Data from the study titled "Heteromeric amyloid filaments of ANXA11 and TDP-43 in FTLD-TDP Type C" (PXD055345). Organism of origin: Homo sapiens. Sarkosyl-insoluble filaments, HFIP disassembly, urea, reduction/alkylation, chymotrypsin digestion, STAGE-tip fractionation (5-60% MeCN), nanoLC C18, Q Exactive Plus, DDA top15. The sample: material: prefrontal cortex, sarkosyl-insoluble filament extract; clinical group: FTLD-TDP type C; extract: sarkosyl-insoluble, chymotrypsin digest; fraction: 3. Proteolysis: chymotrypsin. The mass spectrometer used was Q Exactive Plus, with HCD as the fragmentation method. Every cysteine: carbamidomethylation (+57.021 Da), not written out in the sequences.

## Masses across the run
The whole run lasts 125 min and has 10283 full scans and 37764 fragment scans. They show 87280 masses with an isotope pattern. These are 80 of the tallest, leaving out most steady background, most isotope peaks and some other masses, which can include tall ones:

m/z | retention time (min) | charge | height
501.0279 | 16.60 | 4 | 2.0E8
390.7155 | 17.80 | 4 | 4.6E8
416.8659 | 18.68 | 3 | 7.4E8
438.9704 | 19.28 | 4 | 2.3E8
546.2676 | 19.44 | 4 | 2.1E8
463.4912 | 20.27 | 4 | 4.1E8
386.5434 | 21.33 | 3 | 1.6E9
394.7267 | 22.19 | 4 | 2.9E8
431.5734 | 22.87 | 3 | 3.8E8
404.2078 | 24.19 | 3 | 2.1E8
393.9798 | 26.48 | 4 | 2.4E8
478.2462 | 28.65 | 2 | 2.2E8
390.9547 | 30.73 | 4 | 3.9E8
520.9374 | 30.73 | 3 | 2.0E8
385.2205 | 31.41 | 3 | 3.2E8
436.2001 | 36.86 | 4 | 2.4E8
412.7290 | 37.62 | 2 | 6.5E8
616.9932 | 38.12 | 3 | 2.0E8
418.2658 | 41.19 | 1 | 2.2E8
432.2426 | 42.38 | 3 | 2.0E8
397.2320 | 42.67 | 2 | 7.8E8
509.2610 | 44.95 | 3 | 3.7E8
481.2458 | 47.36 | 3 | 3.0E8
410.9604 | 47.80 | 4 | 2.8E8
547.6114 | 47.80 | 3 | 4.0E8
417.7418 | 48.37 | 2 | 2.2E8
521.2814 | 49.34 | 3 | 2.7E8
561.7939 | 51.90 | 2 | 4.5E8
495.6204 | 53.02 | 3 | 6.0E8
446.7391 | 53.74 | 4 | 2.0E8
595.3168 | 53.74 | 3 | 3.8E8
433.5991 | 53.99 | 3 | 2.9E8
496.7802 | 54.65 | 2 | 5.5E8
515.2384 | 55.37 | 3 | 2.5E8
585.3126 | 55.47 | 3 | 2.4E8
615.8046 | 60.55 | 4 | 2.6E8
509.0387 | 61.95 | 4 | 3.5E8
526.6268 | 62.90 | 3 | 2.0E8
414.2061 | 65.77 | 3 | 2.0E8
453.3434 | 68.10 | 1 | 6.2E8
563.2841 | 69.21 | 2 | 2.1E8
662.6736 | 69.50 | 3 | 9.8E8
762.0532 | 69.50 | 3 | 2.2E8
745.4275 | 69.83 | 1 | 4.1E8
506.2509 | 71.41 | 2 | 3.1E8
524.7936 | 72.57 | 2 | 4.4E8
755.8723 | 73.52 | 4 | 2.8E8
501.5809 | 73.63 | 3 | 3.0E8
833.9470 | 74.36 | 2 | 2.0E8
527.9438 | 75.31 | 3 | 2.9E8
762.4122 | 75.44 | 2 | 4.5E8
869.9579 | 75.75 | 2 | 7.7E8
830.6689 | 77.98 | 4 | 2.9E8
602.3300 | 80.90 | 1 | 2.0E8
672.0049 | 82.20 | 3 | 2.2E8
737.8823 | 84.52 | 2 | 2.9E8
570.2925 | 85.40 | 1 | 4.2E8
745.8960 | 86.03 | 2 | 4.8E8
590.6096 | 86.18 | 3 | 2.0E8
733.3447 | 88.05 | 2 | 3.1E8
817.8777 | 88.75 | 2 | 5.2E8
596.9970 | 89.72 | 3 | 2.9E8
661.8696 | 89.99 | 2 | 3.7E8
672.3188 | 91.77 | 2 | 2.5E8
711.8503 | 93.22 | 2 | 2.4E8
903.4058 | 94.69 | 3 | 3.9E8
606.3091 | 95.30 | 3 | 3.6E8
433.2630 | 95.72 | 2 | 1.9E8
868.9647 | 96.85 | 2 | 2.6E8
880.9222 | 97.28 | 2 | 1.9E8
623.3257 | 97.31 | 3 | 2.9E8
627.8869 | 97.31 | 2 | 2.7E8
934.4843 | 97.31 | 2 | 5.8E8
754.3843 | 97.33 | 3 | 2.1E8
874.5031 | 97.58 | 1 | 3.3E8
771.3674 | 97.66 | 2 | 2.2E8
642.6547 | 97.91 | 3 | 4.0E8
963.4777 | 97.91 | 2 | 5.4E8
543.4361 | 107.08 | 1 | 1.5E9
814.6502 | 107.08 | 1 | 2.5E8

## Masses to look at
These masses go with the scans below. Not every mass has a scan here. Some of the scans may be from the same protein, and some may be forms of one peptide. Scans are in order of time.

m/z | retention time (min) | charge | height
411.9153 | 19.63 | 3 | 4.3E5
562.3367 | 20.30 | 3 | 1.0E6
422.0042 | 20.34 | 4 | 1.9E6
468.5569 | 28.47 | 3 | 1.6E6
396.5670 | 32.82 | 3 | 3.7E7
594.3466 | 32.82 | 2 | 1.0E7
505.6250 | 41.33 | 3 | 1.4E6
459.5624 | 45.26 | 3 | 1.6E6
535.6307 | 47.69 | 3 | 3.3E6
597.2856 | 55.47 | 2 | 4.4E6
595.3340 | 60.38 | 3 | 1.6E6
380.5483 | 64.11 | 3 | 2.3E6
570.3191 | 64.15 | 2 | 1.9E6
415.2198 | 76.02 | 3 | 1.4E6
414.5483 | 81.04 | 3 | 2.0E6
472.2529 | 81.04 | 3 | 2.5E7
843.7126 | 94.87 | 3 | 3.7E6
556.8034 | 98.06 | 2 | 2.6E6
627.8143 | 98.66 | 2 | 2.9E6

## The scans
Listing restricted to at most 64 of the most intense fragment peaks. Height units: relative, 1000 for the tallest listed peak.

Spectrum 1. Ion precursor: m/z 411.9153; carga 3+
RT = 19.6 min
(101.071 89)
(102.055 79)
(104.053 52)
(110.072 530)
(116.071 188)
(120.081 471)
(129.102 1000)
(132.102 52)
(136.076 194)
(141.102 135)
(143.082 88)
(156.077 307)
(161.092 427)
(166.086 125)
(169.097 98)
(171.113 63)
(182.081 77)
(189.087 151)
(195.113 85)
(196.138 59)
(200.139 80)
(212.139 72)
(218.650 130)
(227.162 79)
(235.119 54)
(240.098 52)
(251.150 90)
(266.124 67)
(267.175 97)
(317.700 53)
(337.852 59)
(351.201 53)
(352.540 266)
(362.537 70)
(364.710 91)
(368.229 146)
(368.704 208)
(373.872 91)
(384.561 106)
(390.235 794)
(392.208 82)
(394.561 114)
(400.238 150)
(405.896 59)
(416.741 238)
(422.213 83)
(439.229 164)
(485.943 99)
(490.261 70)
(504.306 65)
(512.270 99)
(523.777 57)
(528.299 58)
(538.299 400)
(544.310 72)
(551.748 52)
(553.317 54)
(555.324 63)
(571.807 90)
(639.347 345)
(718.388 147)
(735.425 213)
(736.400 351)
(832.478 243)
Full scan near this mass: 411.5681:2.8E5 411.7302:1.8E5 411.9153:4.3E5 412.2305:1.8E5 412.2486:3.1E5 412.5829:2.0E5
Marked peaks: y1 = 182.081; y3 = 439.229; y4 = 538.299; y5 = 639.347; y6 = 736.400; y6^2 = 368.704; y9^2 = 553.317; b2^2 = 129.102; y6-18 = 718.388; internal PTVRT = 555.324; imm. Q = 101.071; imm. Y = 136.076
Sequences that fit:
1. KKLQPTVRTY	0.99

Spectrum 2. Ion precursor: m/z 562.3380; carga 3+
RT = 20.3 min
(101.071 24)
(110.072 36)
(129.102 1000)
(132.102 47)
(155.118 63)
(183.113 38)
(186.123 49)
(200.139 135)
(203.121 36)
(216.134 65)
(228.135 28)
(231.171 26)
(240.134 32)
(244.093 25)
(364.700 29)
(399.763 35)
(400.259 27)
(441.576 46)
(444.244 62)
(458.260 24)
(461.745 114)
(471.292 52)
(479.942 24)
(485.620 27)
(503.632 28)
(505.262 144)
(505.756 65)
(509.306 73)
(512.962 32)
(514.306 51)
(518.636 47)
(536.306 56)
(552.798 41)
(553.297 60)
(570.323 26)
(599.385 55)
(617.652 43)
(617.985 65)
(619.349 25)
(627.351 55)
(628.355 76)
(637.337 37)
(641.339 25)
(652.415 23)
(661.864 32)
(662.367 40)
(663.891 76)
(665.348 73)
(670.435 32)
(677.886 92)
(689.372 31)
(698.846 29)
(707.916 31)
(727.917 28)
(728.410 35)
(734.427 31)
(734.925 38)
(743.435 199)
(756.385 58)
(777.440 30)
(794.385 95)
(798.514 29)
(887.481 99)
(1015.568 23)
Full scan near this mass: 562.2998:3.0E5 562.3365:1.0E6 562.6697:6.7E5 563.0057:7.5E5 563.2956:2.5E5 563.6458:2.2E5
Marked peaks: y1 = 132.102; y2 = 231.171; y6 = 689.372; y8 = 887.481; y8^2 = 444.244; y9 = 1015.568; y13^2 = 707.916; y14^2 = 743.435; b2 = 200.139; b8 = 798.514; b8^2 = 399.763; b13^2 = 663.891; b14^2 = 727.917; y14-18^2 = 734.427; y14-17^2 = 734.925; b2-17 = 183.113; b7-18 = 652.415; imm. Q = 101.071
Sequences that fit:
1. AKATGKLKPTSKDQVL	0.99

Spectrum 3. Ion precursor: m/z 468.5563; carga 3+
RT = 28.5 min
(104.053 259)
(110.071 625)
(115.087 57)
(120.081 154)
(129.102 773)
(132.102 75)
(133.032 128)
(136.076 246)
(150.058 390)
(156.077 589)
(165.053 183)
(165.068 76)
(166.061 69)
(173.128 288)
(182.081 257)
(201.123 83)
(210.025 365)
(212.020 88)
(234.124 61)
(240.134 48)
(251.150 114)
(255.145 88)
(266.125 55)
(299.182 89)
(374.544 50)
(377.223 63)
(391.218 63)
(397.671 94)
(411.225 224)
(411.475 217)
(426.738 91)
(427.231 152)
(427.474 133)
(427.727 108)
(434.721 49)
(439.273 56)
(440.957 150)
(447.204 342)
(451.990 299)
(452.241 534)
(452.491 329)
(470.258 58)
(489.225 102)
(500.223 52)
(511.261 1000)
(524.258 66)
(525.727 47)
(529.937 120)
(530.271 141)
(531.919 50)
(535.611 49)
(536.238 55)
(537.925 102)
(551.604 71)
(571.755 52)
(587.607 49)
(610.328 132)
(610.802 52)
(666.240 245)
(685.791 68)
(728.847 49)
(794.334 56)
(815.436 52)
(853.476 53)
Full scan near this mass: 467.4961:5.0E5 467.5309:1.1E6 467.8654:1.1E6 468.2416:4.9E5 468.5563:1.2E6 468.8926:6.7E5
Marked peaks: nothing assigned
Sequences that fit: unknown

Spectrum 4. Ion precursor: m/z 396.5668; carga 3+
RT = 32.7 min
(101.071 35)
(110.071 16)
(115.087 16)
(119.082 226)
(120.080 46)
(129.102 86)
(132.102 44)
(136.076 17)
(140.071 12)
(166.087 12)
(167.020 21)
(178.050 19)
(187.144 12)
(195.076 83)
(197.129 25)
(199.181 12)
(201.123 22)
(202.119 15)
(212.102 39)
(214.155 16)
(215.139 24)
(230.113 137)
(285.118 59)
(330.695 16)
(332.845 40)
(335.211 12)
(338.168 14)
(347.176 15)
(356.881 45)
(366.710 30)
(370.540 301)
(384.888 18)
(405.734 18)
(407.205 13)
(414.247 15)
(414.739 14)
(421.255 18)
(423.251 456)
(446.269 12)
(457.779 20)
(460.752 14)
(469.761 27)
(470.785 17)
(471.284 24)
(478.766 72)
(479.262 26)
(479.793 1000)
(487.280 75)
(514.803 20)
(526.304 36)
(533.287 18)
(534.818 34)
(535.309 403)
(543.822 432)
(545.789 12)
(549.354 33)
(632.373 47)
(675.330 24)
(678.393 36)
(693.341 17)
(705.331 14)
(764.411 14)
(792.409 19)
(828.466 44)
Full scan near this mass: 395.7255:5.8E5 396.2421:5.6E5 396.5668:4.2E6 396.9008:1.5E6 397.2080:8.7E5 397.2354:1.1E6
Marked peaks: y1 = 132.102; y4 = 446.269; y6 = 632.373; y8^2 = 423.251; y9^2 = 479.793; y10^2 = 543.822; b2 = 230.113; y2-18 = 215.139; y8-17 = 828.466; y8-18^2 = 414.247; y8-17^2 = 414.739; y9-18^2 = 470.785; y9-17^2 = 471.284; y10-18^2 = 534.818; y10-17^2 = 535.309; b2-18 = 212.102; b9-17^2 = 469.761; a2 = 202.119; imm. Q = 101.071
Sequences that fit:
1. TQIGRSVRGTL	0.99

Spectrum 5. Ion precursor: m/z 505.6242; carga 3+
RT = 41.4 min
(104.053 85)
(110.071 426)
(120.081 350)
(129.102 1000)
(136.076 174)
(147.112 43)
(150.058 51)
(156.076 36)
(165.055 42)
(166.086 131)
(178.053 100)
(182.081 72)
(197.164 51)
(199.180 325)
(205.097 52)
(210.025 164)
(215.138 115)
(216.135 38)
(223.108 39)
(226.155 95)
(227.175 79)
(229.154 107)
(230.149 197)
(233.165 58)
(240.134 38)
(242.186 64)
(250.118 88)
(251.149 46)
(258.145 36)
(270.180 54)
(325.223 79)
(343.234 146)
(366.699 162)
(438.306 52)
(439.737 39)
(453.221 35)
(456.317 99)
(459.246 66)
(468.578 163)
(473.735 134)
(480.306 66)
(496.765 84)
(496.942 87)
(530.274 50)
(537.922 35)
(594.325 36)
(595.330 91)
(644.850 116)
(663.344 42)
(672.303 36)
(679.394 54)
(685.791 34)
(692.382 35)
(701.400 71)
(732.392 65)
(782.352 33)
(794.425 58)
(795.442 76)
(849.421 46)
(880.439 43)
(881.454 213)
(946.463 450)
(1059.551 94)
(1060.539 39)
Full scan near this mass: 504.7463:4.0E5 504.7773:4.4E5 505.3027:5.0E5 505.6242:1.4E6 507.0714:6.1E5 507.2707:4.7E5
Marked peaks: y1 = 147.112; y5 = 663.344; y7 = 849.421; y8 = 946.463; y8^2 = 473.735; y9 = 1059.551; y9^2 = 530.274; y10^2 = 594.325; y11^2 = 644.850; y12^2 = 701.400; b2 = 227.175; b4 = 456.317; y1-18 = 129.102; y2-17 = 258.145; y12-18^2 = 692.382; b4-18 = 438.306; a2 = 199.180; internal LTK-18 = 325.223; internal LTK = 343.234; internal PGEMEK = 672.303; imm. M = 104.053
Sequences that fit:
1. ILTKLPGEMEKQK	0.99

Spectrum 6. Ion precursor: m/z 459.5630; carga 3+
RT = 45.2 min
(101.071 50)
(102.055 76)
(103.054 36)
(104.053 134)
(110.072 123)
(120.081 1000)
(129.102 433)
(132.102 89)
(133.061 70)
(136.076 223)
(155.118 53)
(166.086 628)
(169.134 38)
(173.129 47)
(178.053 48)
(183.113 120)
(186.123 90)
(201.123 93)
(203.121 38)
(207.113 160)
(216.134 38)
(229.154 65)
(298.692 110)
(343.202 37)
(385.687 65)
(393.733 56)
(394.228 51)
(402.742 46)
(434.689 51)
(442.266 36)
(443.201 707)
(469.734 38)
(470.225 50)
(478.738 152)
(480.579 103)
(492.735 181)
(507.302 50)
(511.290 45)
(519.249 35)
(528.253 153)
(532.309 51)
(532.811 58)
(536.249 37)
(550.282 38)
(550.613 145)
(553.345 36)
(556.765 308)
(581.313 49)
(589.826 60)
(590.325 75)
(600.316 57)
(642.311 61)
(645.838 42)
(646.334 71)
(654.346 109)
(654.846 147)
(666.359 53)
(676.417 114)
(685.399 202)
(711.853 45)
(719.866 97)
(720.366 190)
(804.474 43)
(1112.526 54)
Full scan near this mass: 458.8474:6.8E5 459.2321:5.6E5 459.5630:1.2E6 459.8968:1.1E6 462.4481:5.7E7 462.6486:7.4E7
Marked peaks: y1 = 166.086; b5 = 642.311; b6^2 = 385.687; b7^2 = 443.201; b8^2 = 492.735; b9^2 = 528.253; b10 = 1112.526; b10^2 = 556.765; b7-17^2 = 434.689; b9-18^2 = 519.249; a2 = 207.113; imm. Q = 101.071; imm. H = 110.072; imm. F = 120.081; imm. Y = 136.076
Sequences that fit:
1. AYRNHQDVAGVF	0.99

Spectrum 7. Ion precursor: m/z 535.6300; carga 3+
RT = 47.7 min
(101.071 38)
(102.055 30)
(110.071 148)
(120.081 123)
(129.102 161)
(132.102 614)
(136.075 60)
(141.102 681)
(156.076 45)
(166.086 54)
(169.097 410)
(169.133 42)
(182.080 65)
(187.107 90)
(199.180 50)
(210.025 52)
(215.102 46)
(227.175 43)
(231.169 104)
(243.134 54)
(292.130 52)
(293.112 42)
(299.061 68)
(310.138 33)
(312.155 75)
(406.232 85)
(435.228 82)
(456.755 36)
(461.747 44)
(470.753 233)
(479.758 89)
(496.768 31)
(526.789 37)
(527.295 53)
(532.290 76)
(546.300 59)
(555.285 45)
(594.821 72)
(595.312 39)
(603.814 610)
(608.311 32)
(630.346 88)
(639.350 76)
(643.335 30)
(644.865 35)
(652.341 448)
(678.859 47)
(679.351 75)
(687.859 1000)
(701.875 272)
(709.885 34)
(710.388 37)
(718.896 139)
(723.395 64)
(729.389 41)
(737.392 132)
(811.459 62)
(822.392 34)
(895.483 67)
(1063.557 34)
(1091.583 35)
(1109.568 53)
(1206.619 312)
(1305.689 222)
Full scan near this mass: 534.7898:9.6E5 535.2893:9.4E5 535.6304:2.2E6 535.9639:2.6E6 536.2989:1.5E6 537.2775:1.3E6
Marked peaks: y1 = 132.102; y2 = 231.169; y13^2 = 718.896; b2 = 169.097; b9^2 = 496.768; b10 = 1063.557; b10^2 = 532.290; b12^2 = 630.346; b13^2 = 687.859; b14^2 = 737.392; y13-18^2 = 709.885; y13-17^2 = 710.388; b13-18^2 = 678.859; b13-17^2 = 679.351; a2 = 141.102; internal VD-28 = 187.107; internal VD = 215.102; internal PVD = 312.155; imm. Q = 101.071; imm. E = 102.055
Sequences that fit:
1. APPGQQKREAPVDVL	0.90

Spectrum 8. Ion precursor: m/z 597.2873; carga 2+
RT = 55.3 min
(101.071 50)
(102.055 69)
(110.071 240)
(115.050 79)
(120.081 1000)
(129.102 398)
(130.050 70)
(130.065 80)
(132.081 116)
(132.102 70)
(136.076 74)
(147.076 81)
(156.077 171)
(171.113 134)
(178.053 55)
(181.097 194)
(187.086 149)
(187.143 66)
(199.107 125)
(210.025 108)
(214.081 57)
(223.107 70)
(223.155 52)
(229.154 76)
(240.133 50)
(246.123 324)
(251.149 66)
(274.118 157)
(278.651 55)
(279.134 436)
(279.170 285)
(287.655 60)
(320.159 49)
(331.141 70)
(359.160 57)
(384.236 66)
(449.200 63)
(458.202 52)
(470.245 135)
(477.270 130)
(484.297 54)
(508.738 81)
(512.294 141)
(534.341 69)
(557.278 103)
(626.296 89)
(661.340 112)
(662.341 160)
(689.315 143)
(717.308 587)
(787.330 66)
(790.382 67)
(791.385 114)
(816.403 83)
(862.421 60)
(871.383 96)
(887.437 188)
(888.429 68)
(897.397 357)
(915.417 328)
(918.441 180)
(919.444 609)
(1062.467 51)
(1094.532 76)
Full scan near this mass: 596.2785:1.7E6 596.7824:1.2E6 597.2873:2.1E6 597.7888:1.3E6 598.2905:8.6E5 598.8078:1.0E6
Marked peaks: y1 = 132.102; y2 = 279.170; y4 = 477.270; b4 = 470.245; b5 = 557.278; b6 = 717.308; b6^2 = 359.160; b8 = 915.417; b9 = 1062.467; b8-18 = 897.397; b8-18^2 = 449.200; a6 = 689.315; imm. Q = 101.071; imm. F = 120.081
Sequences that fit:
1. NRAQSCPTFL	0.90
Looks chimeric with: SWGAEGQRPGF [z=2] - y2 = 223.107; b2 = 274.118; y3 = 320.159; b3 = 331.141; y6 = 661.340; y7 = 790.382; y9 = 918.441

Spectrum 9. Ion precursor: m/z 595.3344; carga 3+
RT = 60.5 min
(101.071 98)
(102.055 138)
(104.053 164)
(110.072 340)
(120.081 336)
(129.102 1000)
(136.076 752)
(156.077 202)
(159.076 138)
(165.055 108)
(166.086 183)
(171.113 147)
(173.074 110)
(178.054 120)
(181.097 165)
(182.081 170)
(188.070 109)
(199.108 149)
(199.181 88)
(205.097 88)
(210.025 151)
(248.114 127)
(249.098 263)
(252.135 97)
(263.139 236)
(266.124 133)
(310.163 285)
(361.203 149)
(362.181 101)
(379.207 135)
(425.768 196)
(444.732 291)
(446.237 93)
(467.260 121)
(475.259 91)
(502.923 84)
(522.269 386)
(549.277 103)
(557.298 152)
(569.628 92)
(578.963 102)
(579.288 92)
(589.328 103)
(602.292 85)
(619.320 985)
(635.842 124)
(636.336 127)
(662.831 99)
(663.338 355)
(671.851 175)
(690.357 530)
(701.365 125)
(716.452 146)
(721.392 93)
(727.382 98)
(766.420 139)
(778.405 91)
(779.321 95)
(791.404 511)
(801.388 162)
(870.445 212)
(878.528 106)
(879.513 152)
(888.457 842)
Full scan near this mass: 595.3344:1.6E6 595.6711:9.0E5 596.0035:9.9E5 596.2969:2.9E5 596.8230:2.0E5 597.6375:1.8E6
Marked peaks: y1 = 182.081; y4 = 522.269; y5 = 619.320; y5^2 = 310.163; y6 = 690.357; y7 = 791.404; y8 = 888.457; y8^2 = 444.732; b2 = 266.124; b3 = 379.207; y5-17 = 602.292; y8-18 = 870.445; b2-18 = 248.114; b2-17 = 249.098; b3-17 = 362.181; b6-17 = 716.452; b7-18 = 878.528; b7-17 = 879.513; a1 = 101.071; precursor-18^3 = 589.328; internal PT-28 = 171.113; internal PT-18 = 181.097; internal PT = 199.108; imm. H = 110.072; imm. Y = 136.076
Sequences that fit:
1. QHIKIIYPTAPPRSY	0.99

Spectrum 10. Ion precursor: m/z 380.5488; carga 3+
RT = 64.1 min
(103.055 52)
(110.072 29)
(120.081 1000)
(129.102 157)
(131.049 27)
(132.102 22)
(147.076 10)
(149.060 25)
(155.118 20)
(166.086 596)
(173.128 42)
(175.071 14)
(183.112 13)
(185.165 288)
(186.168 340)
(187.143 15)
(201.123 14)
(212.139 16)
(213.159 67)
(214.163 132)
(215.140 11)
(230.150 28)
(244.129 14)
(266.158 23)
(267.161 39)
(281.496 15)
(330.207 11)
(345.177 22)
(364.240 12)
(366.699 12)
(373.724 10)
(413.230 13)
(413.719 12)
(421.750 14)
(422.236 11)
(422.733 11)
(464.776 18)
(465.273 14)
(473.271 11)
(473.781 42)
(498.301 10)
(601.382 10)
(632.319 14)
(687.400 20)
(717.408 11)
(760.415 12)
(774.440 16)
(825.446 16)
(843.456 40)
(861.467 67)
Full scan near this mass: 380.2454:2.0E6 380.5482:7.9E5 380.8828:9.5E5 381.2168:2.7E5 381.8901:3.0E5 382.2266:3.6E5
Marked peaks: y1 = 166.086; b2 = 230.150; b3 = 345.177; b4 = 473.271; b6 = 687.400; b7 = 774.440; b8 = 861.467; b2-18 = 212.139; b8-18 = 843.456; b8-18^2 = 422.236; internal SS-28 = 147.076; internal LS-28 = 173.128; internal SS = 175.071; internal LS-18 = 183.112; internal TL-28 = 187.143; internal LS = 201.123; internal TL = 215.140; internal KD = 244.129; imm. F = 120.081
Sequences that fit:
1. TKDKTLSSIF	0.98

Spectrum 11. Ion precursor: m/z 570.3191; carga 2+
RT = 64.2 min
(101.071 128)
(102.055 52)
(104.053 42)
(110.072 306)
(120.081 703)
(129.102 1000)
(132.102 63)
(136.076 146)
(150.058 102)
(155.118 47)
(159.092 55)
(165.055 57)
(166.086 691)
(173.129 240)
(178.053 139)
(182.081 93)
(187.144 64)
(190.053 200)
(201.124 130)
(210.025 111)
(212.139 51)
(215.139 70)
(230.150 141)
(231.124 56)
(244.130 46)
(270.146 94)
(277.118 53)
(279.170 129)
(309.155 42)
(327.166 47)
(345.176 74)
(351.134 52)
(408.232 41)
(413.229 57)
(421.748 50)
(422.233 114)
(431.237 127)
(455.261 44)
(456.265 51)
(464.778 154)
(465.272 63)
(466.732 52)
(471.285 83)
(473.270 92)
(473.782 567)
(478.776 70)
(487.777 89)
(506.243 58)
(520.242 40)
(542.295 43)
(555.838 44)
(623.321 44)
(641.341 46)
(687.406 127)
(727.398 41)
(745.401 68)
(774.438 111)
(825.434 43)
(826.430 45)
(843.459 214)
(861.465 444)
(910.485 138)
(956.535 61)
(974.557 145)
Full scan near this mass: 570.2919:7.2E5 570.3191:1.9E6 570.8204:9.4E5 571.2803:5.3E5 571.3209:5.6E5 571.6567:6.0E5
The same neutral mass as scan 10, in a different charge state and at about the same time. Recurring here: scan 10's b2, b3, b4, b6, b7, b8 and y1.
Marked peaks: y1 = 166.086; y2 = 279.170; y8 = 910.485; b2 = 230.150; b3 = 345.176; b4 = 473.270; b6 = 687.406; b7 = 774.438; b8 = 861.465; b8^2 = 431.237; b9 = 974.557; b9^2 = 487.777; b2-18 = 212.139; b3-18 = 327.166; b4-18 = 455.261; b8-18 = 843.459; b8-18^2 = 422.233; b9-18 = 956.535; b9-18^2 = 478.776; internal LS-28 = 173.129; internal TL-28 = 187.144; internal LS = 201.124; internal TL = 215.139; internal KD = 244.130; imm. F = 120.081
Sequences that fit:
1. TKDKTLSSIF	0.99

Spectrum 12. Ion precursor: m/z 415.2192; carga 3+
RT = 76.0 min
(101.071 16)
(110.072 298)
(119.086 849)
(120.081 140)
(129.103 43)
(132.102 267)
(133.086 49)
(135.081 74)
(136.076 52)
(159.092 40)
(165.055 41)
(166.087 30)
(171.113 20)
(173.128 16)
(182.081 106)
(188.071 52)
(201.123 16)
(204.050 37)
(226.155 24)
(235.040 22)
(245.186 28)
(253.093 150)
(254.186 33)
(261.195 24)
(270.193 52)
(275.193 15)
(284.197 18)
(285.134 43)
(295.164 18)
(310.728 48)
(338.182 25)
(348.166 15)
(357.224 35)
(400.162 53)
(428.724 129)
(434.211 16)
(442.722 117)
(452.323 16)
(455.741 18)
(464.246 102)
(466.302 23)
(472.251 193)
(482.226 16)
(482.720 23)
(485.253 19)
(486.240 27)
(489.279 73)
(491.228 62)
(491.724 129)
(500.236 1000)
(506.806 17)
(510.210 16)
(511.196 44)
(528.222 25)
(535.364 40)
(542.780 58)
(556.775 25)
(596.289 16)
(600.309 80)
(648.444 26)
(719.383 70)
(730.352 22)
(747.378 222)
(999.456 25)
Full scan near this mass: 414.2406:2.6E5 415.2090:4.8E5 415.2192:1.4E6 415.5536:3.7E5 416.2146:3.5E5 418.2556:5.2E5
Marked peaks: y1 = 132.102; y2 = 245.186; b2 = 270.193; b3 = 357.224; b4 = 472.251; b5 = 600.309; b6 = 747.378; b7^2 = 442.722; b8 = 999.456; b8^2 = 500.236; b9^2 = 556.775; b6-17 = 730.352; b7-17^2 = 434.211; b8-18^2 = 491.228; b8-17^2 = 491.724; a6 = 719.383; internal LS-28 = 173.128; internal LS = 201.123; internal HD = 253.093; internal FH = 285.134; internal FHD = 400.162; internal DQFH = 528.222; imm. Q = 101.071; imm. H = 110.072; imm. F = 120.081
Sequences that fit:
1. RLSDQFHDIL	0.99

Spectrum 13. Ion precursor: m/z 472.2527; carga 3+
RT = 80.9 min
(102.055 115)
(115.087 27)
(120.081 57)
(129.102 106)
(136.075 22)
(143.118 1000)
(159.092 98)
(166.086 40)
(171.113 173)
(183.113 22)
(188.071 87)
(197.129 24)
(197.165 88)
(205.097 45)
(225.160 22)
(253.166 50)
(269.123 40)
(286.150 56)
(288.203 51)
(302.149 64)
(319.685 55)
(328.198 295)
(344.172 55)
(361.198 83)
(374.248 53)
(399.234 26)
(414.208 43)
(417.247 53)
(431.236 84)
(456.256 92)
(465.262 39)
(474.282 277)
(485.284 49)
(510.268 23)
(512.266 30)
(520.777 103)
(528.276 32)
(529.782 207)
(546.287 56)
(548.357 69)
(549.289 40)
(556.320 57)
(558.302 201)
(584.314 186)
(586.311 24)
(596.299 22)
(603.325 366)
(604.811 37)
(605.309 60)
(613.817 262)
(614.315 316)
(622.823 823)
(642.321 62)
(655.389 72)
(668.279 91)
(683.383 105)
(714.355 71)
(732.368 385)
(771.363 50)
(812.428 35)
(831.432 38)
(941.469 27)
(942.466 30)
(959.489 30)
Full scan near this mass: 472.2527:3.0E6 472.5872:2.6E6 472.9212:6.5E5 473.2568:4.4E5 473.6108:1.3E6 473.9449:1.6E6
Marked peaks: y1 = 205.097; y2 = 361.198; y3 = 474.282; y4 = 603.325; y5 = 732.368; y6 = 831.432; y7 = 959.489; y8^2 = 558.302; y9^2 = 622.823; b2 = 171.113; b4 = 456.256; b5 = 584.314; b6 = 683.383; b7 = 812.428; b8 = 941.469; y2-17 = 344.172; y5-18 = 714.355; y7-17 = 942.466; y9-18^2 = 613.817; y9-17^2 = 614.315; a2 = 143.118; a5 = 556.320; a6 = 655.389; internal ER = 286.150; internal LER = 399.234; internal ERQ = 414.208; internal EELR = 528.276; imm. E = 102.055; imm. W = 159.092
Sequences that fit:
1. GLERQVEELRW	0.99

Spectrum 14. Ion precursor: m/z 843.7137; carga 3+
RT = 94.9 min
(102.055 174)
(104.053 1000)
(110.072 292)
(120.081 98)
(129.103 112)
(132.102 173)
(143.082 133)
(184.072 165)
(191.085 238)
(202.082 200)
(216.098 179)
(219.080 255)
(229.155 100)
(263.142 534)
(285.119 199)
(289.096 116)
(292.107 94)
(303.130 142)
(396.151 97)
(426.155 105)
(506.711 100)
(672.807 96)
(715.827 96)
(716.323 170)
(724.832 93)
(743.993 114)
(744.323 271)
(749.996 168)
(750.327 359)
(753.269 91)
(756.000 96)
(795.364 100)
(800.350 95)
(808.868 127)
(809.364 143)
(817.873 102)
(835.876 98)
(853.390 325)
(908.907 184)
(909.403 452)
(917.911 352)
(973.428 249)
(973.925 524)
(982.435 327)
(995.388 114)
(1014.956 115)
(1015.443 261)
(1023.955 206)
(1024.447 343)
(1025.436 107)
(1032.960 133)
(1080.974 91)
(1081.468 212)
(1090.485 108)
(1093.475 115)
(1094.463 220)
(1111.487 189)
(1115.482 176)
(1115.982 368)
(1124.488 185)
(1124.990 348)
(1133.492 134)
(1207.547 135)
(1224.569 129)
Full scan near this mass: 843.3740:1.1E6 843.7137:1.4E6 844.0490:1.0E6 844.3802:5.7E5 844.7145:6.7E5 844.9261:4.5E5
Marked peaks: y1 = 132.102; y2 = 263.142; b2 = 289.096; b3 = 426.155; b9^2 = 506.711; b10 = 1111.487; b11 = 1224.569; b13^2 = 724.832; b14^2 = 817.873; b15^2 = 853.390; b16^2 = 917.911; b17^2 = 982.435; b18^2 = 1032.960; b20^2 = 1133.492; y18-17^2 = 1014.956; b7-17 = 753.269; b9-17 = 995.388; b10-18 = 1093.475; b10-17 = 1094.463; b11-17 = 1207.547; b12-17^2 = 672.807; b13-18^2 = 715.827; b13-17^2 = 716.323; b14-18^2 = 808.868; b14-17^2 = 809.364; b16-18^2 = 908.907; b16-17^2 = 909.403; b17-18^2 = 973.428; b17-17^2 = 973.925; b18-18^2 = 1023.955; b18-17^2 = 1024.447; b19-18^2 = 1080.974; b19-17^2 = 1081.468; b20-18^2 = 1124.488; b20-17^2 = 1124.990; internal NS-18 = 184.072; internal SM-28 = 191.085; internal NS = 202.082; internal TN = 216.098; internal SM = 219.080; internal TNS-18 = 285.119; internal TNS = 303.130; imm. E = 102.055; imm. M = 104.053; imm. H = 110.072
Sequences that fit:
1. QCHGTADELVLHSWAEETNSML picked at isotope +1	0.99

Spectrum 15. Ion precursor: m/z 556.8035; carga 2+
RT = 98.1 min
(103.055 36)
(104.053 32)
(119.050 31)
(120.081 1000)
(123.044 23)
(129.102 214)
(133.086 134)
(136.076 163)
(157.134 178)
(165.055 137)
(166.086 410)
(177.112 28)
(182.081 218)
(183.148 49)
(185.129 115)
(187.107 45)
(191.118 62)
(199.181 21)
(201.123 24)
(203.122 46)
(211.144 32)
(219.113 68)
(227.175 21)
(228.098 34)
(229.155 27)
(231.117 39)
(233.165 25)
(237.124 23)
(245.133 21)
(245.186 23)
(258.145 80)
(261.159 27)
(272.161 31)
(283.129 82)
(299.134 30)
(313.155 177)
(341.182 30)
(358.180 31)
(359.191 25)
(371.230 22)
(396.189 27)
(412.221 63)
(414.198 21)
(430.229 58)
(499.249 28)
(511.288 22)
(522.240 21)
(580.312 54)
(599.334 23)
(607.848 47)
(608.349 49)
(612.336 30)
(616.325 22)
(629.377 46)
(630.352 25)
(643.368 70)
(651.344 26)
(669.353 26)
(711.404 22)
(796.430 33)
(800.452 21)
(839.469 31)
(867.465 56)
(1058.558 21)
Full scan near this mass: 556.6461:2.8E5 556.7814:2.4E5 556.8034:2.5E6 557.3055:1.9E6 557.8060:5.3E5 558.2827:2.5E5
Marked peaks: y1 = 166.086; y2 = 313.155; b2 = 185.129; b3 = 272.161; b4 = 359.191; b5 = 430.229; b7 = 630.352; b9 = 800.452; b4-18 = 341.182; b5-18 = 412.221; b7-18 = 612.336; b8-18 = 711.404; a2 = 157.134; internal SV = 187.107; internal AF-28 = 191.118; internal IS = 201.123; internal AF = 219.113; internal SVA = 258.145; internal AISV = 371.230; imm. F = 120.081
Sequences that fit:
1. AISSAISVAFF	0.99

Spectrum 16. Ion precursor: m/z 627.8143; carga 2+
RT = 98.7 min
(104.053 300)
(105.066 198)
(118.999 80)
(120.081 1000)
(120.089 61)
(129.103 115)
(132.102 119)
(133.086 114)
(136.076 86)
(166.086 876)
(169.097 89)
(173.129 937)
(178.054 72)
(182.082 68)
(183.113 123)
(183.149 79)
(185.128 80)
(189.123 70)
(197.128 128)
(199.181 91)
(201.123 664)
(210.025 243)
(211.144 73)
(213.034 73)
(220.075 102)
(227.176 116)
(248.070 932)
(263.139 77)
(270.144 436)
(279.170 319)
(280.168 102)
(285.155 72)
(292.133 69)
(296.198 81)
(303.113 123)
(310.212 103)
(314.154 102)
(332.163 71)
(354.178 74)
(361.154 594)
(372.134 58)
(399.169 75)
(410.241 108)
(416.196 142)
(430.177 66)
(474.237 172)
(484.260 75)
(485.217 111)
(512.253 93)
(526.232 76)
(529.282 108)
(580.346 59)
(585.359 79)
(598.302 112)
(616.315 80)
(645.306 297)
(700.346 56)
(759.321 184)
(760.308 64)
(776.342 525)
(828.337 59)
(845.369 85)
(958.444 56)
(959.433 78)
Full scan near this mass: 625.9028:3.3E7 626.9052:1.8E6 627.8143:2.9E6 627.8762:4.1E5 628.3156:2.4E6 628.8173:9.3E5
Marked peaks: y1 = 166.086; y2 = 279.170; b2 = 248.070; b3 = 361.154; b4 = 474.237; b6 = 645.306; b7 = 776.342; b7-17 = 759.321; b9-18 = 958.444; b9-17 = 959.433; a2 = 220.075; internal IS-28 = 173.129; internal IS-18 = 183.113; internal II-28 = 199.181; internal IS = 201.123; internal II = 227.176; internal IGN = 285.155; internal GNM = 303.113; internal MIS-18 = 314.154; internal MIS = 332.163; internal IGNM = 416.196; imm. M = 104.053; imm. F = 120.081
Sequences that fit:
1. SCIIGNMISLF	0.98

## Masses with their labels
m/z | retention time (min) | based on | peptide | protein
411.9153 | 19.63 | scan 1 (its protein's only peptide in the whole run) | KKLQPTVRTY | MAPK8 (rests on one peptide)
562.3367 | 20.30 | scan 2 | AKATGKLKPTSKDQVL | CKAP5
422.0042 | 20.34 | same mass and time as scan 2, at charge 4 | AKATGKLKPTSKDQVL | CKAP5
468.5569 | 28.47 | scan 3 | unknown | -
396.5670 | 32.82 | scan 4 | TQIGRSVRGTL | TMEM109
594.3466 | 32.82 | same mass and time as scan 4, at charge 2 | TQIGRSVRGTL | TMEM109
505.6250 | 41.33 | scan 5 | ILTKLPGEMEKQK | LYPLAL1
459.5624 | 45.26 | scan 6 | AYRNHQDVAGVF | LYPLAL1
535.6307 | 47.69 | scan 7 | APPGQQKREAPVDVL | TMEM109
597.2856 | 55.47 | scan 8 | NRAQSCPTFL | ATPAF1
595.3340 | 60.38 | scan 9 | QHIKIIYPTAPPRSY | LYPLAL1
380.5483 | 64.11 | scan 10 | TKDKTLSSIF | ATPAF1
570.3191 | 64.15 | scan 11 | TKDKTLSSIF | ATPAF1
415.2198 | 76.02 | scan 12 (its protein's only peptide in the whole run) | RLSDQFHDIL | PDCD6 (rests on one peptide)
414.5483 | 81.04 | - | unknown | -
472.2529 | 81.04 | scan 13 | GLERQVEELRW | TMEM109
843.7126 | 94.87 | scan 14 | QCHGTADELVLHSWAEETNSML picked at isotope +1 | LYPLAL1
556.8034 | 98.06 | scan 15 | AISSAISVAFF | TMEM109
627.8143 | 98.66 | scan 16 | SCIIGNMISLF | CKAP5

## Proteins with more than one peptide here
- Scans 2 and 16: 2 peptides of Cytoskeleton-associated protein 5 (CKAP5, Q14008). These scans cover residues 1055-1070 and 1615-1625 of its 2032 residues.
- Scans 4, 7, 13 and 15: 4 peptides of Voltage-gated monoatomic cation channel TMEM109 (TMEM109, Q9BVC6). These scans cover residues 40-65, 87-97 and 218-228 of its 243 residues.
- Scans 5, 6, 9 and 14: 4 peptides of Lysophospholipase-like protein 1 (LYPLAL1, Q5VWZ2). These scans cover residues 52-66, 134-145, 173-194 and 225-237 of its 237 residues.
- Scans 8, 10 and 11: 2 peptides of ATP synthase mitochondrial F1 complex assembly factor 1 (ATPAF1, Q5TC12). These scans cover residues 139-148 and 189-198 of its 328 residues.